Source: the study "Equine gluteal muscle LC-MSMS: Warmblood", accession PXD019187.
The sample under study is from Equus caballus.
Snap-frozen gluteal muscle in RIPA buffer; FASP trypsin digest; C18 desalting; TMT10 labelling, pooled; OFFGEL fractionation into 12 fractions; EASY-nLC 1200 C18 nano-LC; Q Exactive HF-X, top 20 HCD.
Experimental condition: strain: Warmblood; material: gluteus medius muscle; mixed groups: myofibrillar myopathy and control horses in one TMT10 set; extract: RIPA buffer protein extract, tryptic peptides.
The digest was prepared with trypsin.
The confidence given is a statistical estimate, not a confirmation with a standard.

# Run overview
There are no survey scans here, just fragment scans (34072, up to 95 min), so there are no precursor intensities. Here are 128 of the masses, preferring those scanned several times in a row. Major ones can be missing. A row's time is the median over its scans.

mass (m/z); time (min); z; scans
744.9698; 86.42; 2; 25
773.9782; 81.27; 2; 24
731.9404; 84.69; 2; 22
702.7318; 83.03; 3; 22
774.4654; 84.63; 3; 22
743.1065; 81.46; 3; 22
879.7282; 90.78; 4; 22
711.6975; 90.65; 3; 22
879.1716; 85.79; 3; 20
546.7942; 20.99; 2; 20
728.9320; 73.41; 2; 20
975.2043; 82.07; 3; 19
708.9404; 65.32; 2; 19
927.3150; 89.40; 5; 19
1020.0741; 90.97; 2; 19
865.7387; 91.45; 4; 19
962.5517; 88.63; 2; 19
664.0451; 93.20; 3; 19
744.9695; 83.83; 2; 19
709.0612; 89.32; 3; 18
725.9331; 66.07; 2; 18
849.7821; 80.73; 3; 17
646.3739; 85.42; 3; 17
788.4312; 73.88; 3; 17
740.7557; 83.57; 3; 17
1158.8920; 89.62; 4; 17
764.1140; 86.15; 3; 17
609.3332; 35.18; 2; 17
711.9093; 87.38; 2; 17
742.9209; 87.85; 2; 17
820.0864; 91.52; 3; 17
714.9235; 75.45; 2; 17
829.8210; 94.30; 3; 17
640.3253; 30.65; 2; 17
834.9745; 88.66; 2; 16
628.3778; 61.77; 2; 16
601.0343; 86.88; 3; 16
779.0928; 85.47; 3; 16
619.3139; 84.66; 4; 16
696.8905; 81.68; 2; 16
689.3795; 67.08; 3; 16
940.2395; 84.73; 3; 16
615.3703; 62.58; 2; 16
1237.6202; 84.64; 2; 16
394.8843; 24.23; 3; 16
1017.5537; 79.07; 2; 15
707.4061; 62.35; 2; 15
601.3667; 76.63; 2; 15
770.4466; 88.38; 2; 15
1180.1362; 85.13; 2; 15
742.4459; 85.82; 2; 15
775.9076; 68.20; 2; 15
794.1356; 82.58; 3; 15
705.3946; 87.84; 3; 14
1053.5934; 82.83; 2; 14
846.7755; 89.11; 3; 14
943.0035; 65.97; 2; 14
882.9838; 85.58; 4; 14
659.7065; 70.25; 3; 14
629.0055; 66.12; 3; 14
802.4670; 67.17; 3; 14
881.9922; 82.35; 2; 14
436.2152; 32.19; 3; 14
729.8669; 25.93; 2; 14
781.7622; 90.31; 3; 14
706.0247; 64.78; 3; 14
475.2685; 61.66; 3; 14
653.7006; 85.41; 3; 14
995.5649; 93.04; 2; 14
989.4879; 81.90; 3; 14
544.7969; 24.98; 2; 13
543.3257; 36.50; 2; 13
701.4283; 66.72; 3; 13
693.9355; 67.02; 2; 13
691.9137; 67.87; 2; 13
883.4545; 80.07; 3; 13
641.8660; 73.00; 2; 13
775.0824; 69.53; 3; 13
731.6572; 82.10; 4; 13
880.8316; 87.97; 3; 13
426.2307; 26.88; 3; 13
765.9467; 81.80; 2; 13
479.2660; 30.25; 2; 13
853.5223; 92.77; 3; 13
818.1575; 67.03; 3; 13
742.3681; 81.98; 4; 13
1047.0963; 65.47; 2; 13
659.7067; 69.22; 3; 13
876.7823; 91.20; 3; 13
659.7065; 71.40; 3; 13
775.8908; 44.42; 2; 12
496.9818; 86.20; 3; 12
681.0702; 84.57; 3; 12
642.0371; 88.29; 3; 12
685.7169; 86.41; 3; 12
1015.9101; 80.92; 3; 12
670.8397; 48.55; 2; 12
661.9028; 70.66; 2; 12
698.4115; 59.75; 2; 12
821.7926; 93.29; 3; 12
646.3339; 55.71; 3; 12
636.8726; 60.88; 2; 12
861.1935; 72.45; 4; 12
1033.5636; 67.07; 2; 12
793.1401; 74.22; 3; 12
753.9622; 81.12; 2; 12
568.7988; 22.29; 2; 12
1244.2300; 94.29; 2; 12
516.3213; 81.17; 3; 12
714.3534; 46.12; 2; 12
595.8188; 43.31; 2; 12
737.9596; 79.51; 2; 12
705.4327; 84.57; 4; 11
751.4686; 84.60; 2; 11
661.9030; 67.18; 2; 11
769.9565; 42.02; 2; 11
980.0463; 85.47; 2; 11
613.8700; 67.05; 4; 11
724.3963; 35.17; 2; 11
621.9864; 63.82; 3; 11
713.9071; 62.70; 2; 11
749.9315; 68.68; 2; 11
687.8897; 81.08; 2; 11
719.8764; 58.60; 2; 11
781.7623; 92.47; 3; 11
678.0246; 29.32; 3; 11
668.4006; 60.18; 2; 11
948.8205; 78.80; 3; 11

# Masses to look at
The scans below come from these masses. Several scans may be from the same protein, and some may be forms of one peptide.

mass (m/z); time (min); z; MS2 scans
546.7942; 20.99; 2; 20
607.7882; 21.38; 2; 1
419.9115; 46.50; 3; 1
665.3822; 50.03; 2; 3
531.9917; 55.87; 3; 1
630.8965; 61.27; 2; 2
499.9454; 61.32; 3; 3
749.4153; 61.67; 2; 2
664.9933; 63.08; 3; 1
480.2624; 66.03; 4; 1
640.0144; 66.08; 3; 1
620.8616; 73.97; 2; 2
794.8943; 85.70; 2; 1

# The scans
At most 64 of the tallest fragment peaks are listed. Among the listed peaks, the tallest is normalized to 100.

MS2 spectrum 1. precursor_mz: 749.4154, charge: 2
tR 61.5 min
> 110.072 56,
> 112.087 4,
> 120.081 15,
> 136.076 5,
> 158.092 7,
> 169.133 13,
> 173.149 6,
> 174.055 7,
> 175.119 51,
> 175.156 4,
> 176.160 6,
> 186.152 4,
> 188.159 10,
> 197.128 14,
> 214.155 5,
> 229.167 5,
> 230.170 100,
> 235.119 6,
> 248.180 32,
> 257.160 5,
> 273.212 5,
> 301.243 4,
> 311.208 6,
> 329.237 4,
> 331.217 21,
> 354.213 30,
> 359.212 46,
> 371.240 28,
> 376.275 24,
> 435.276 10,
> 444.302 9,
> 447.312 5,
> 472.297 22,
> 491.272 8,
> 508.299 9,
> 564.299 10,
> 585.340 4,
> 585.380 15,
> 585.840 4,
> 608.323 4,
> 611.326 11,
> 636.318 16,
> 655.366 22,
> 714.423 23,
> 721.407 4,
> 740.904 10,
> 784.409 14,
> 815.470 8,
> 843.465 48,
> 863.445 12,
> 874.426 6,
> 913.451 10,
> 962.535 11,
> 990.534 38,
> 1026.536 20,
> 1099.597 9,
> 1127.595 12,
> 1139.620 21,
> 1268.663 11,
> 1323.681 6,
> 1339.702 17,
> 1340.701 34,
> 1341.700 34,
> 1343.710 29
Fragment assignments:
175.12: y1
371.24: y3
508.30: y4
655.37: y5
784.41: y6
913.45: y7
1026.54: y8
1139.62: y9
359.21: b1
472.30: b2
585.38: b3
714.42: b4
843.47: b5
990.53: b6
1127.60: b7
564.30: b7^2+
158.09: y1-17
257.16: y2-17
354.21: y3-17
491.27: y4-17
331.22: a1
444.30: a2
815.47: a5
962.54: a6
1099.60: a7
740.90: p-17^2+
169.13: int. PV-28
197.13: int. PV
235.12: int. HP
110.07: immonium H
112.09: immonium R-17
120.08: immonium F
230.17: tag ion
Best candidate: (tmt)-EILEEFHPVR
Reliability: near certain
Source protein: NADH:ubiquinone oxidoreductase subunit C2 (NDUFC2, A0A5F5PYN9)

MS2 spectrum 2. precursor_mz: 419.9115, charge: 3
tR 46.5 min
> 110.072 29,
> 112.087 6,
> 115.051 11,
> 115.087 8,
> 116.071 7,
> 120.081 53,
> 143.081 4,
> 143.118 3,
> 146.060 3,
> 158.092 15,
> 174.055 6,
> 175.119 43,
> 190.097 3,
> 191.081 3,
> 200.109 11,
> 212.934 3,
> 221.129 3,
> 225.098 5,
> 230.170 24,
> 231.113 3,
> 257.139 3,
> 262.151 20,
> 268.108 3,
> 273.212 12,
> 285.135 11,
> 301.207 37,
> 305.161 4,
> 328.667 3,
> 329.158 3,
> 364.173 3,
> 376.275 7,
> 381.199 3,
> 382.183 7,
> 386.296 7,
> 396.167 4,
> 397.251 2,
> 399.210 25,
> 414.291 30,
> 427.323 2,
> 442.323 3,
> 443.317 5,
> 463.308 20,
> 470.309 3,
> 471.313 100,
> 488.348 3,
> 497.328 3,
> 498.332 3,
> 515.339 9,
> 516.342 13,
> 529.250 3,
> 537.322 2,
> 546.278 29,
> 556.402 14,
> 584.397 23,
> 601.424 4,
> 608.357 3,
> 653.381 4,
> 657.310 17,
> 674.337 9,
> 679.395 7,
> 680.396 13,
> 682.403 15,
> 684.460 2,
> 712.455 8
Fragment assignments:
175.12: y1
262.15: y2
399.21: y3
200.11: y3^2+
546.28: y4
674.34: y5
301.21: b1
414.29: b2
471.31: b3
584.40: b4
712.46: b5
158.09: y1-17
381.20: y3-18
382.18: y3-17
529.25: y4-17
657.31: y5-17
328.67: y5-18^2+
329.16: y5-17^2+
273.21: a1
386.30: a2
443.32: a3
556.40: a4
684.46: a5
225.10: int. HS
257.14: int. FH-28
285.14: int. FH
110.07: immonium H
112.09: immonium R-17
120.08: immonium F
230.17: tag ion
Best candidate: (tmt)-ALGLQFHSR
Reliability: near certain
Source protein: Mitochondrial import inner membrane translocase subunit TIM44 (TIMM44, A0A3Q2KZ77)

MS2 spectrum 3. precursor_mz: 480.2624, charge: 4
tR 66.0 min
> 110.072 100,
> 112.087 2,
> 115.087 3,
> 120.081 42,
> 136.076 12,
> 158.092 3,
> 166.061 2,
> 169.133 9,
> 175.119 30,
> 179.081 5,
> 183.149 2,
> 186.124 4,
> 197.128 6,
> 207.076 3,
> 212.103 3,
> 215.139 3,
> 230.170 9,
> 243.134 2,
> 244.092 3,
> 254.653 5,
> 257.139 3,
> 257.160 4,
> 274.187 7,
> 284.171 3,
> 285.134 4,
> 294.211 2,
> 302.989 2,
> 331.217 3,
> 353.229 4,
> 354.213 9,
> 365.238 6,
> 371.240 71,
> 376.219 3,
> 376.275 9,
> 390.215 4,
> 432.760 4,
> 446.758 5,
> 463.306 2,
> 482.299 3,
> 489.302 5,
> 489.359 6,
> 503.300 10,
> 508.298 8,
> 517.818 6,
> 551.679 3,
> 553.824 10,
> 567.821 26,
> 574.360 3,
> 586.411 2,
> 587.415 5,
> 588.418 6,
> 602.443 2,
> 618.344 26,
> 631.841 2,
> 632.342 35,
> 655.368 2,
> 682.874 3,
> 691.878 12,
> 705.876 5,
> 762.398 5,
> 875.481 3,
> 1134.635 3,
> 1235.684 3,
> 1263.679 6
Against scan 1, the neutral mass is about 420.20 Da heavier. Shared peaks include scan 1's y1, y3, y4 and y5. Moved by the same mass: scan 1's b4 to 1134.64 (b7 here), b5 to 1263.68 (b8 here).
Fragment assignments:
175.12: y1
274.19: y2
371.24: y3
186.12: y3^2+
508.30: y4
254.65: y4^2+
655.37: y5
331.22: b1
390.22: b4^2+
446.76: b5^2+
503.30: b6^2+
1134.64: b7
567.82: b7^2+
1263.68: b8
632.34: b8^2+
705.88: b9^2+
158.09: y1-17
257.16: y2-17
353.23: y3-18
354.21: y3-17
762.40: b4-17
875.48: b5-17
1235.68: a8
169.13: int. PV-28
197.13: int. PV
215.14: int. EI-28
243.13: int. EI
257.14: int. FH-28
285.13: int. FH
110.07: immonium H
112.09: immonium R-17
120.08: immonium F
136.08: immonium Y
230.17: tag ion
Best candidate: (tmt)-TYREILEEFHPVR
Reliability: near certain
Source protein: NADH:ubiquinone oxidoreductase subunit C2 (NDUFC2, A0A5F5PYN9)

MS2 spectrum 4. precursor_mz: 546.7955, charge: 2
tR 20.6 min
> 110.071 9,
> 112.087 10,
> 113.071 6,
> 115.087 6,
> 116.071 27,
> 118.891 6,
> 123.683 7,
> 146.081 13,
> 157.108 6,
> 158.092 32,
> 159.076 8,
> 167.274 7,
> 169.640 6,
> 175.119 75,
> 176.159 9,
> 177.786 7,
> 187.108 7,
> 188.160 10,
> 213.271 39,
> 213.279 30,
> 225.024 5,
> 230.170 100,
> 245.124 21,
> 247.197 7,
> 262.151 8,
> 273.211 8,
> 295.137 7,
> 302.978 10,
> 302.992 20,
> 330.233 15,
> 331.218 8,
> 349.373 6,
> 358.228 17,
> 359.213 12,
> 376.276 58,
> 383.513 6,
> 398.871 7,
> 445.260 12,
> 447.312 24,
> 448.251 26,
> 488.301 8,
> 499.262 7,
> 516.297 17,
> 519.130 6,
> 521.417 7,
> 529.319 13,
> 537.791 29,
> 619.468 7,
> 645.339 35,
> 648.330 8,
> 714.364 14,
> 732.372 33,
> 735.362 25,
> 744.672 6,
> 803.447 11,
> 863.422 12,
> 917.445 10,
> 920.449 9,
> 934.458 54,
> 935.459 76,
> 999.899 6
Fragment assignments:
175.12: y1
262.15: y2
448.25: y4
648.33: y6
735.36: y7
358.23: b1
445.26: b2
516.30: b3
645.34: b4
732.37: b5
157.11: y1-18
158.09: y1-17
245.12: y2-17
714.36: b5-18
330.23: a1
488.30: a3
537.79: p-18^2+
112.09: immonium R-17
230.17: tag ion
Best candidate: (tmt)-QSAESVSR
Reliability: near certain
Source protein: Mitochondrial import inner membrane translocase subunit TIM44 (TIMM44, A0A3Q2KZ77)

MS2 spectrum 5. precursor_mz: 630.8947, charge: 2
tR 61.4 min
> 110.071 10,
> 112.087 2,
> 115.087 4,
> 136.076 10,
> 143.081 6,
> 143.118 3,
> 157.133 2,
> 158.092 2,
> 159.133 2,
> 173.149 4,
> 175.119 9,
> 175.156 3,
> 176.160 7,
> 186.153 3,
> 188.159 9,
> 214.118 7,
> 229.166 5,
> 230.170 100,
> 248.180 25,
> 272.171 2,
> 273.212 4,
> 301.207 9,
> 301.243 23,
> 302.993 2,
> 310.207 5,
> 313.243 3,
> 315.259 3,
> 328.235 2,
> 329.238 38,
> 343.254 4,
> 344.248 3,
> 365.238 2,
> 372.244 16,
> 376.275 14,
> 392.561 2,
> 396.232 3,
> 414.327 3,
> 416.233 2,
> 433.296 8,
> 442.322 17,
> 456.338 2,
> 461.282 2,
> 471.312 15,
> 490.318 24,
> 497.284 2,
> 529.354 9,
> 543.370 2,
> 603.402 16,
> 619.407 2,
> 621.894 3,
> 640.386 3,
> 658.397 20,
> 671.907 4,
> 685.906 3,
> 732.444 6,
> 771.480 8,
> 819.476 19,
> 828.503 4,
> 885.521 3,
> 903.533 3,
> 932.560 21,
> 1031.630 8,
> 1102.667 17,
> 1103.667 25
Fragment assignments:
376.28: y1
433.30: y2
490.32: y3
603.40: y4
732.44: y5
819.48: y6
932.56: y7
329.24: b1
442.32: b2
529.35: b3
658.40: b4
771.48: b5
828.50: b6
885.52: b7
640.39: b4-18
301.24: a1
414.33: a2
621.89: p-18^2+
230.17: tag ion
Best candidate: (tmt)-VLSELGGK(tmt)
Reliability: near certain
Source protein: Isoleucine--tRNA ligase, mitochondrial (IARS2, A0A3Q2I7V9)

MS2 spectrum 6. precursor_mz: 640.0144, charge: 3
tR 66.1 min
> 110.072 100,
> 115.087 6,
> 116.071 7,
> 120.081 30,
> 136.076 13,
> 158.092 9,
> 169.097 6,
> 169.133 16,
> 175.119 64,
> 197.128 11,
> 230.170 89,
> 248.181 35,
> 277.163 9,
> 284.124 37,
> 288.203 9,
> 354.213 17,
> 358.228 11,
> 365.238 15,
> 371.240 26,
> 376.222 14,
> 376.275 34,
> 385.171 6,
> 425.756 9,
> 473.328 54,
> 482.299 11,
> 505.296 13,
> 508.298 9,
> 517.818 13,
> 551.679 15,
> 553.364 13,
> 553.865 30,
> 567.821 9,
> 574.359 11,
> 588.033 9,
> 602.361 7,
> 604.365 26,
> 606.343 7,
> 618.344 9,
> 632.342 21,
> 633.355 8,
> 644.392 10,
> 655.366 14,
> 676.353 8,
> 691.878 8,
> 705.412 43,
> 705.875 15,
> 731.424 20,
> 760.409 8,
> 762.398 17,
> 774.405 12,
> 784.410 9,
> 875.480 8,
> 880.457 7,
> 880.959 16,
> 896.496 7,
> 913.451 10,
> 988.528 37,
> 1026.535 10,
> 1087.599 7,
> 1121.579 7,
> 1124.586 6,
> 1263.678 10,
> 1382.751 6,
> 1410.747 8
Same neutral mass as scan 3, at another charge and at about the same time. Recurring here: that scan's b7^2+, b8, b8^2+, b9^2+, y1, y3, y4 and y5.
Fragment assignments:
175.12: y1
371.24: y3
508.30: y4
655.37: y5
784.41: y6
913.45: y7
1026.54: y8
567.82: b7^2+
1263.68: b8
632.34: b8^2+
1410.75: b9
705.88: b9^2+
774.41: b10^2+
158.09: y1-17
354.21: y3-17
633.36: b3-17
762.40: b4-17
875.48: b5-17
1382.75: a9
110.07: immonium H
120.08: immonium F
136.08: immonium Y
230.17: tag ion
Best candidate: (tmt)-TYREILEEFHPVR
Reliability: near certain
Source protein: NADH:ubiquinone oxidoreductase subunit C2 (NDUFC2, A0A5F5PYN9)

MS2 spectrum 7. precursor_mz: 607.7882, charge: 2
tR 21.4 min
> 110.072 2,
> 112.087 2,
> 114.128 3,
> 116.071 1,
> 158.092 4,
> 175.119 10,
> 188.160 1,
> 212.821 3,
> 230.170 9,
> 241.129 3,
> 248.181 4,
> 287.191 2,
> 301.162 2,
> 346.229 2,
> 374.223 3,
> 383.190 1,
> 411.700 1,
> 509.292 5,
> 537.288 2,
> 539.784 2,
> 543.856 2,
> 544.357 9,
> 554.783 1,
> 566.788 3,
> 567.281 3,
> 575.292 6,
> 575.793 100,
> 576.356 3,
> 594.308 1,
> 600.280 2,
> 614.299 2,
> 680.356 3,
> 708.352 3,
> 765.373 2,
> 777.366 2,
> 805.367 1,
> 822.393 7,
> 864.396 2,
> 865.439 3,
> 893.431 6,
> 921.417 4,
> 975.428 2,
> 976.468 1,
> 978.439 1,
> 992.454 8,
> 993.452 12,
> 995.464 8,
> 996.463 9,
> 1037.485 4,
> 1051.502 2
Fragment assignments:
175.12: y1
287.19: b1
374.22: b2
537.29: b3
594.31: b4
708.35: b5
765.37: b6
822.39: b7
893.43: b8
158.09: y1-17
614.30: y7-64
777.37: y8-64
864.40: y9-64
805.37: b7-17
976.47: b9-64
346.23: a2
509.29: a3
680.36: a5
865.44: a8
575.79: p-64^2+
112.09: immonium R-17
230.17: tag ion
Best candidate: (tmt)-GSYGNGGAM(ox)R
Reliability: near certain
Source protein: ADP-ribosylhydrolase ARH3 (ADPRS, F7AG92)

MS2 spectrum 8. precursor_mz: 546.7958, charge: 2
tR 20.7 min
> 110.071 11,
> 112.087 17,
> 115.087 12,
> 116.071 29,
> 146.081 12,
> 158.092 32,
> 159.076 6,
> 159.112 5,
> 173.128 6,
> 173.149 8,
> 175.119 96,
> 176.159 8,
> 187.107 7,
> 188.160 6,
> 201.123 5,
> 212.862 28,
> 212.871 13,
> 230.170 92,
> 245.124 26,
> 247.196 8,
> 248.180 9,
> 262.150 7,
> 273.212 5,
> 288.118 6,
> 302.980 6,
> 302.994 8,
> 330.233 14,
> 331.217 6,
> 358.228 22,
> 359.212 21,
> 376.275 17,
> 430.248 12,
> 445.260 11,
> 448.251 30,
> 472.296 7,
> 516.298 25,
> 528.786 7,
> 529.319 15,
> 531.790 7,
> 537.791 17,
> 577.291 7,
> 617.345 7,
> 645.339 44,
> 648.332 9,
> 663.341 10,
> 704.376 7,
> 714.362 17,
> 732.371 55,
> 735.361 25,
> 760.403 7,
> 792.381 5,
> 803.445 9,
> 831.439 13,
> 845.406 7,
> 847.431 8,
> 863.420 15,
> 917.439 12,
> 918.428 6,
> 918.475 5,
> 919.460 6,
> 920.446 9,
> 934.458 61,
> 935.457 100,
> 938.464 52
The same precursor as scan 4 and at about the same time. Recurring here: that scan's b3, b4, b5, y1, y2, y4, y6 and y7.
Fragment assignments:
175.12: y1
262.15: y2
448.25: y4
577.29: y5
648.33: y6
735.36: y7
358.23: b1
445.26: b2
516.30: b3
645.34: b4
732.37: b5
831.44: b6
918.48: b7
158.09: y1-17
245.12: y2-17
714.36: b5-18
330.23: a1
617.35: a4
704.38: a5
803.45: a6
537.79: p-18^2+
288.12: int. SAE
112.09: immonium R-17
230.17: tag ion
Best candidate: (tmt)-QSAESVSR
Reliability: near certain
Source protein: Mitochondrial import inner membrane translocase subunit TIM44 (TIMM44, A0A3Q2KZ77)
Probably mixed in: (tmt)-AEVSSGSAR (2+, m/z 546.79): b2 430.25, b3 529.32, y7 663.34, b6 760.40, y8 792.38, b7 847.43

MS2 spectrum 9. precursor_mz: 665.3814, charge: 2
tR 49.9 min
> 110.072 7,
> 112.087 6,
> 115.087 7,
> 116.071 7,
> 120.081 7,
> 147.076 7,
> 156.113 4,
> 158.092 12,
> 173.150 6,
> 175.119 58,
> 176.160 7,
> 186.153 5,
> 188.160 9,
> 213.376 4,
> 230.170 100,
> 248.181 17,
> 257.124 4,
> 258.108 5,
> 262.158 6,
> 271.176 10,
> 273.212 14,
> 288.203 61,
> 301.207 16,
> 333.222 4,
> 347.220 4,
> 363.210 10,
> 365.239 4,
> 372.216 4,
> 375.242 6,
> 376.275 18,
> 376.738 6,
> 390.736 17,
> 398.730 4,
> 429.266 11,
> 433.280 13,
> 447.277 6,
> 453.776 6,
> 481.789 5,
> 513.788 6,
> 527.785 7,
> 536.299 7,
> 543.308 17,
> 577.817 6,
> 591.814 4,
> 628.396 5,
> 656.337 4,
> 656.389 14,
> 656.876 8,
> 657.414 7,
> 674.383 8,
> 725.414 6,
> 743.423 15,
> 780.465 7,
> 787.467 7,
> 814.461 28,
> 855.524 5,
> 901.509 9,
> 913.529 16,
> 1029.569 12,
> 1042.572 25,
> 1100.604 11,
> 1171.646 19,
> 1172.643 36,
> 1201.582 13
Fragment assignments:
175.12: y1
288.20: y2
674.38: y6
787.47: y7
901.51: y8
1029.57: y9
301.21: b1
429.27: b2
543.31: b3
656.39: b4
743.42: b5
814.46: b6
913.53: b7
1042.57: b8
158.09: y1-17
271.18: y2-17
725.41: b5-18
273.21: a1
628.40: a4
656.88: p-17^2+
112.09: immonium R-17
230.17: tag ion
Best candidate: (tmt)-AQNLSAVEIR
Reliability: near certain
Source protein: Isoleucine--tRNA ligase, mitochondrial (IARS2, A0A3Q2I7V9)

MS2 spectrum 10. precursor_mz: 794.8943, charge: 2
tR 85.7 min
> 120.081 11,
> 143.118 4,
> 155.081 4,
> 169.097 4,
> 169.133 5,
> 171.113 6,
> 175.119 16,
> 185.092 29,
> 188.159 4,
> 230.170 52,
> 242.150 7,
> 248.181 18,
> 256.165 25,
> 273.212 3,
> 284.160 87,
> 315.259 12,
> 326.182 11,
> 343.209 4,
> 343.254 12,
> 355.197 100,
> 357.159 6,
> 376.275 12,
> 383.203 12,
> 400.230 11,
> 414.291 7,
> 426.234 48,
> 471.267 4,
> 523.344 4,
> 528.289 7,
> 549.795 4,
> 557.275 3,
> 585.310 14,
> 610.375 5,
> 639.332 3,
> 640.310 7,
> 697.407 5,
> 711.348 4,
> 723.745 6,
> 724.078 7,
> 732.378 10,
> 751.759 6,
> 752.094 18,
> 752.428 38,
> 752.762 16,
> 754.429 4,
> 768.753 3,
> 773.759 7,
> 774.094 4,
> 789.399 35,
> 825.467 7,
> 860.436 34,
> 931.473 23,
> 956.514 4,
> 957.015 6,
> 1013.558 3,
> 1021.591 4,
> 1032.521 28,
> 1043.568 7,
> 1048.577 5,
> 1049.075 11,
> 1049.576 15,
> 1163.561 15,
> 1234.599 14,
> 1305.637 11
Fragment assignments:
175.12: y1
343.21: y3
400.23: y4
471.27: y5
528.29: y6
585.31: y7
732.38: y8
789.40: y9
860.44: y10
931.47: y11
1032.52: y12
1163.56: y13
1234.60: y14
1305.64: y15
185.09: b2
284.16: b3
355.20: b4
426.23: b5
557.28: b6
326.18: y3-17
383.20: y4-17
640.31: b7-18
711.35: b8-18
256.17: a3
143.12: int. AV-28
155.08: int. GP
169.10: int. PA
171.11: int. AV
242.15: int. AVA
120.08: immonium F
Best candidate: (ac)-AAVAAMTAAGFGGAGPAR
Reliability: near certain
Source protein: ADP-ribosylhydrolase ARH3 (ADPRS, F7AG92)

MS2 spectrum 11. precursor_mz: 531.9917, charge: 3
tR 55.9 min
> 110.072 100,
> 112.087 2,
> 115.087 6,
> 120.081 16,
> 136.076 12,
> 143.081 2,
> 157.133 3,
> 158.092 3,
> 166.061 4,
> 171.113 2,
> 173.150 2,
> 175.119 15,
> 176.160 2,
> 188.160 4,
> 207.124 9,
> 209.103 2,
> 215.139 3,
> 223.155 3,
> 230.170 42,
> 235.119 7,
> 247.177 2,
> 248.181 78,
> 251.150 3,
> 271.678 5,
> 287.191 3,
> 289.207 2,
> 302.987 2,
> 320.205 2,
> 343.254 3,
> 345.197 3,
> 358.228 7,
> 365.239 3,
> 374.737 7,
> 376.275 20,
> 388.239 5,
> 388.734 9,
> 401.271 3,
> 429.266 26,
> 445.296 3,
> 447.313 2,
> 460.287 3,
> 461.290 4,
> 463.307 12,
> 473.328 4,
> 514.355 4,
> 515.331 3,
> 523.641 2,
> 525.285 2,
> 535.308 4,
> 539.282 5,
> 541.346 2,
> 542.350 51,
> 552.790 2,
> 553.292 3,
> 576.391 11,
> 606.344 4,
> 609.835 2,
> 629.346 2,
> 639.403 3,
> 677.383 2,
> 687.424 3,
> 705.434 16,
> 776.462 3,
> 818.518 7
Fragment assignments:
376.28: y1
463.31: y2
576.39: y3
705.43: y4
818.52: y5
358.23: b1
429.27: b2
542.35: b3
639.40: b4
776.46: b5
388.73: b5^2+
445.30: y2-18
223.16: y2-18^2+
687.42: y4-18
401.27: a2
514.36: a3
207.12: int. PH-28
235.12: int. PH
251.15: int. HI
461.29: int. LPHI
110.07: immonium H
230.17: tag ion
Best candidate: (tmt)-QALPHIELSK(tmt)
Reliability: near certain
Source protein: PALM2 and AKAP2 fusion (PALM2AKAP2, A0A5F5PXH7)

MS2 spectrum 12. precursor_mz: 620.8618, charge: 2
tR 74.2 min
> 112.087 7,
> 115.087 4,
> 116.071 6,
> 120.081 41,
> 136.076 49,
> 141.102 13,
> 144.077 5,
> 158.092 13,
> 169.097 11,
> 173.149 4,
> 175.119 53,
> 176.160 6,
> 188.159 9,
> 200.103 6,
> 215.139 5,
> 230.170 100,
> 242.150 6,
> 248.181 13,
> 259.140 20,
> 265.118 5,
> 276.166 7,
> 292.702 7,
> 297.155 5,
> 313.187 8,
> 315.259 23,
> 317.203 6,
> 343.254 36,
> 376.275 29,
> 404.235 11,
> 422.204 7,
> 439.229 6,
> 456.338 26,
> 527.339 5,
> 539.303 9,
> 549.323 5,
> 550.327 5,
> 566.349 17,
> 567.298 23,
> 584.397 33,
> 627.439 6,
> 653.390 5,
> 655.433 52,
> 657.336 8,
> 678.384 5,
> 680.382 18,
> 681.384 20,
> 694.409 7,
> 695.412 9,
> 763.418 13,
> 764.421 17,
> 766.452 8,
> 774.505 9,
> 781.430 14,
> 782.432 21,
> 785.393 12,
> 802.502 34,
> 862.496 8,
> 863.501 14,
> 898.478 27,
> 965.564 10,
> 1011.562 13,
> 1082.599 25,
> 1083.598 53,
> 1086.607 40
Fragment assignments:
175.12: y1
276.17: y2
439.23: y3
657.34: y5
785.39: y6
898.48: y7
343.25: b1
456.34: b2
584.40: b3
655.43: b4
802.50: b5
965.56: b6
158.09: y1-17
259.14: y2-17
422.20: y3-17
315.26: a1
627.44: a4
774.51: a5
200.10: int. QA
242.15: int. LQ
265.12: int. YT
313.19: int. LQA
112.09: immonium R-17
120.08: immonium F
136.08: immonium Y
230.17: tag ion
Best candidate: (tmt)-LLQAFYTR
Reliability: near certain
Source protein: Isoleucine--tRNA ligase, mitochondrial (IARS2, A0A3Q2I7V9)

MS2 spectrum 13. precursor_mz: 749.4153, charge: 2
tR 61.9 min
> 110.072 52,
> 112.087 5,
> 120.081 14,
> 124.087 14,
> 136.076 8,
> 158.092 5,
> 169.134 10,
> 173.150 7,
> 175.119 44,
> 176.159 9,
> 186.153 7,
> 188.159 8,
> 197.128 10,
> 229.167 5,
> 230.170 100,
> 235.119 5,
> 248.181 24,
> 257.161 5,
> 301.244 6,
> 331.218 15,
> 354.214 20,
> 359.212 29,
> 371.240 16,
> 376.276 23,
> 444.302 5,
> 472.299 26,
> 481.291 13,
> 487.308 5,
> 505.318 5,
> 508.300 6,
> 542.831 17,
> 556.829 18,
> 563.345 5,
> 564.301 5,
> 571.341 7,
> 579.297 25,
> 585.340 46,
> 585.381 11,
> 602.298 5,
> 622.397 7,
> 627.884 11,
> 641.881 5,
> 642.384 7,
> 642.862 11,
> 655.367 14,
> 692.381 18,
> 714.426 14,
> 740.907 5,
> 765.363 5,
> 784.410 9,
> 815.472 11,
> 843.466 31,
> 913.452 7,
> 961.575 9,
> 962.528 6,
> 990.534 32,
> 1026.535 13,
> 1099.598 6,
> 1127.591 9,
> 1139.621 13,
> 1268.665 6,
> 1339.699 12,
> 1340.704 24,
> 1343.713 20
Same precursor as scan 1 and at about the same time. Recurring here: that scan's y1, y3, y4, y5, y6, y7, y8 and y9.
Fragment assignments:
175.12: y1
371.24: y3
508.30: y4
655.37: y5
784.41: y6
913.45: y7
1026.54: y8
1139.62: y9
359.21: b1
472.30: b2
585.38: b3
714.43: b4
843.47: b5
990.53: b6
1127.59: b7
564.30: b7^2+
158.09: y1-17
257.16: y2-17
354.21: y3-17
331.22: a1
444.30: a2
815.47: a5
1099.60: a7
740.91: p-17^2+
169.13: int. PV-28
197.13: int. PV
235.12: int. HP
110.07: immonium H
112.09: immonium R-17
120.08: immonium F
230.17: tag ion
Best candidate: (tmt)-EILEEFHPVR
Reliability: near certain
Source protein: NADH:ubiquinone oxidoreductase subunit C2 (NDUFC2, A0A5F5PYN9)

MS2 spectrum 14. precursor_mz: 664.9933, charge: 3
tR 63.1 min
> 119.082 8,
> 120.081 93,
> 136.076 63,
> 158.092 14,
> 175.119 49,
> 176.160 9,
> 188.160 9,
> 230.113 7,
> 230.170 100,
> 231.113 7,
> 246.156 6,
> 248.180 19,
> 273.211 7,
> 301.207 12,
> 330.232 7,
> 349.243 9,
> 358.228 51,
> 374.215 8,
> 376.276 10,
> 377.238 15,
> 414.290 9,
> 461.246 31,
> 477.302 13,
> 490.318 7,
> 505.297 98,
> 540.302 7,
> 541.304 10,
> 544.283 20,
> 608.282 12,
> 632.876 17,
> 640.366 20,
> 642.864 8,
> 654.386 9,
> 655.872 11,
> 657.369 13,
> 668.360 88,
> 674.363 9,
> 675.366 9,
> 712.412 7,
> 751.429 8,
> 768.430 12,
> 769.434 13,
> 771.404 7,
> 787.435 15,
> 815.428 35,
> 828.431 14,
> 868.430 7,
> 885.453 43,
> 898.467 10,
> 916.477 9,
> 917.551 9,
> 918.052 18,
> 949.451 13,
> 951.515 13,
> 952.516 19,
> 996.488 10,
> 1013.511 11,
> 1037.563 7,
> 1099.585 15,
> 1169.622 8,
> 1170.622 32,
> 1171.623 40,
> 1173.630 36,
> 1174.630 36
Fragment assignments:
175.12: y1
246.16: y2
374.22: y3
461.25: y4
608.28: y5
949.45: y9
358.23: b1
505.30: b2
668.36: b3
815.43: b4
916.48: b5
158.09: y1-17
544.28: y5-64
657.37: y6-64
828.43: y8-64
885.45: y9-64
1013.51: y10-64
898.47: b5-18
330.23: a1
477.30: a2
640.37: a3
787.44: a4
230.11: int. TQ
120.08: immonium F
136.08: immonium Y
230.17: tag ion
Best candidate: (tmt)-QFYFTQGGNLM(ox)SQAR
Reliability: near certain
Source protein: DCC-interacting protein 13-alpha (APPL1, F6PPE5)

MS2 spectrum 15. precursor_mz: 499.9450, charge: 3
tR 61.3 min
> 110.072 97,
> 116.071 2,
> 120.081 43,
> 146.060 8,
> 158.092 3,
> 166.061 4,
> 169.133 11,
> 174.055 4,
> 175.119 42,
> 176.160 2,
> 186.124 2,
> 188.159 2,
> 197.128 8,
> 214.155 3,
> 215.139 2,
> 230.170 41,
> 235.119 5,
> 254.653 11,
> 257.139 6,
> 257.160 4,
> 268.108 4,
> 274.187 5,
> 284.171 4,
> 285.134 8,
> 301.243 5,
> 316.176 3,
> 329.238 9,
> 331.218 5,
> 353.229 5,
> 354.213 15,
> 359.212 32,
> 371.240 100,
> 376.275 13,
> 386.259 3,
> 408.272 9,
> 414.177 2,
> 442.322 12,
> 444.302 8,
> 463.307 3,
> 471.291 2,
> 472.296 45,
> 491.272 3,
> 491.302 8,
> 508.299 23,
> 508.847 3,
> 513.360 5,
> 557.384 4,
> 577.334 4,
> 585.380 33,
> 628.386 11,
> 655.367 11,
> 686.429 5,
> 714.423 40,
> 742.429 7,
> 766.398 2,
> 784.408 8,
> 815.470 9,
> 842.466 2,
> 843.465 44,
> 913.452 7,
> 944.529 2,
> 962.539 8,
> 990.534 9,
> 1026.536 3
The same neutral mass as scan 13, in a different charge state. Shared peaks include scan 13's b6, y1, y3, y4, y5, y6, y7 and y8.
Fragment assignments:
175.12: y1
274.19: y2
371.24: y3
186.12: y3^2+
508.30: y4
254.65: y4^2+
655.37: y5
784.41: y6
913.45: y7
1026.54: y8
359.21: b1
472.30: b2
585.38: b3
714.42: b4
843.47: b5
990.53: b6
158.09: y1-17
257.16: y2-17
353.23: y3-18
354.21: y3-17
491.27: y4-17
766.40: y6-18
331.22: a1
444.30: a2
557.38: a3
686.43: a4
815.47: a5
962.54: a6
169.13: int. PV-28
197.13: int. PV
235.12: int. HP
257.14: int. FH-28
285.13: int. FH
414.18: int. EFH
110.07: immonium H
120.08: immonium F
230.17: tag ion
Best candidate: (tmt)-EILEEFHPVR
Reliability: near certain
Source protein: NADH:ubiquinone oxidoreductase subunit C2 (NDUFC2, A0A5F5PYN9)

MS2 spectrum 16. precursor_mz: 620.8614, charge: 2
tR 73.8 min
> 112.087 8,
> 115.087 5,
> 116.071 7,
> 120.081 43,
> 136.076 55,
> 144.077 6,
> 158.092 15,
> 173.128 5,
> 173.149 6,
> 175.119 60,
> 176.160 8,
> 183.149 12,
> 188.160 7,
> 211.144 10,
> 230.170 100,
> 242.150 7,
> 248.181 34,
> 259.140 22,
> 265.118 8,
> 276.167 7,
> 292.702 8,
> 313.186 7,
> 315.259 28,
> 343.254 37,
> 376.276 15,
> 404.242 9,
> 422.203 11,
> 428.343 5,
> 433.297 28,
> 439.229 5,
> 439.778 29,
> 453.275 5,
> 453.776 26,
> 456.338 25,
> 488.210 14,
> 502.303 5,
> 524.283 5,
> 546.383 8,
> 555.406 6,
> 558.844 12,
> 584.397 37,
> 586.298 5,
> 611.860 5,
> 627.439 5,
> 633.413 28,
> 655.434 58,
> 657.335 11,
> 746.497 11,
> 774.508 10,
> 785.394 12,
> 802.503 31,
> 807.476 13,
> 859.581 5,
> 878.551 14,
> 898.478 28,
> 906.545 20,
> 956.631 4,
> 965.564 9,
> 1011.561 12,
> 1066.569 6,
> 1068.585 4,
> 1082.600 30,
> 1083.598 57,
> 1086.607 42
Same precursor as scan 12 and at about the same time. Recurring here: scan 12's b5, b6, y1, y2, y3, y5, y6 and y7.
Fragment assignments:
175.12: y1
276.17: y2
439.23: y3
586.30: y4
657.34: y5
785.39: y6
898.48: y7
343.25: b1
456.34: b2
584.40: b3
655.43: b4
802.50: b5
965.56: b6
158.09: y1-17
259.14: y2-17
422.20: y3-17
315.26: a1
428.34: a2
627.44: a4
774.51: a5
611.86: p-18^2+
242.15: int. LQ
265.12: int. YT
313.19: int. LQA
112.09: immonium R-17
120.08: immonium F
136.08: immonium Y
230.17: tag ion
Best candidate: (tmt)-LLQAFYTR
Reliability: near certain
Source protein: Isoleucine--tRNA ligase, mitochondrial (IARS2, A0A3Q2I7V9)

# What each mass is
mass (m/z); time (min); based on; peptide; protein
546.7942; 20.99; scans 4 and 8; (tmt)-QSAESVSR; TIMM44
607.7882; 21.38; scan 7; (tmt)-GSYGNGGAM(ox)R; ADPRS
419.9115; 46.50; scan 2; (tmt)-ALGLQFHSR; TIMM44
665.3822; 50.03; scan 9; (tmt)-AQNLSAVEIR; IARS2
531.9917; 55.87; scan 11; (tmt)-QALPHIELSK(tmt); PALM2AKAP2
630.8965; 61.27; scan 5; (tmt)-VLSELGGK(tmt); IARS2
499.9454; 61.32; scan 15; (tmt)-EILEEFHPVR; NDUFC2
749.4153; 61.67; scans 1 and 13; (tmt)-EILEEFHPVR; NDUFC2
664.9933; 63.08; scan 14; (tmt)-QFYFTQGGNLM(ox)SQAR; APPL1
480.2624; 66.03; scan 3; (tmt)-TYREILEEFHPVR; NDUFC2
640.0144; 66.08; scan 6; (tmt)-TYREILEEFHPVR; NDUFC2
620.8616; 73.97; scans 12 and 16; (tmt)-LLQAFYTR; IARS2
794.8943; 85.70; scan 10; (ac)-AAVAAMTAAGFGGAGPAR; ADPRS

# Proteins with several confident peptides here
- Scans 1, 3, 6, 13 and 15: 2 peptides of NADH:ubiquinone oxidoreductase subunit C2 (NDUFC2, A0A5F5PYN9). These scans cover residues 60-72 of its 72 residues.
- Scans 2, 4 and 8: 2 peptides of Mitochondrial import inner membrane translocase subunit TIM44 (TIMM44, A0A3Q2KZ77). These scans cover residues 198-205 and 400-408 of its 492 residues.
- Scans 5, 9, 12 and 16: 3 peptides of Isoleucine--tRNA ligase, mitochondrial (IARS2, A0A3Q2I7V9). These scans cover residues 164-181 and 785-792 of its 1012 residues.
- Scans 7 and 10: 2 peptides of ADP-ribosylhydrolase ARH3 (ADPRS, F7AG92). These scans cover residues 2-19 and 148-157 of its 365 residues.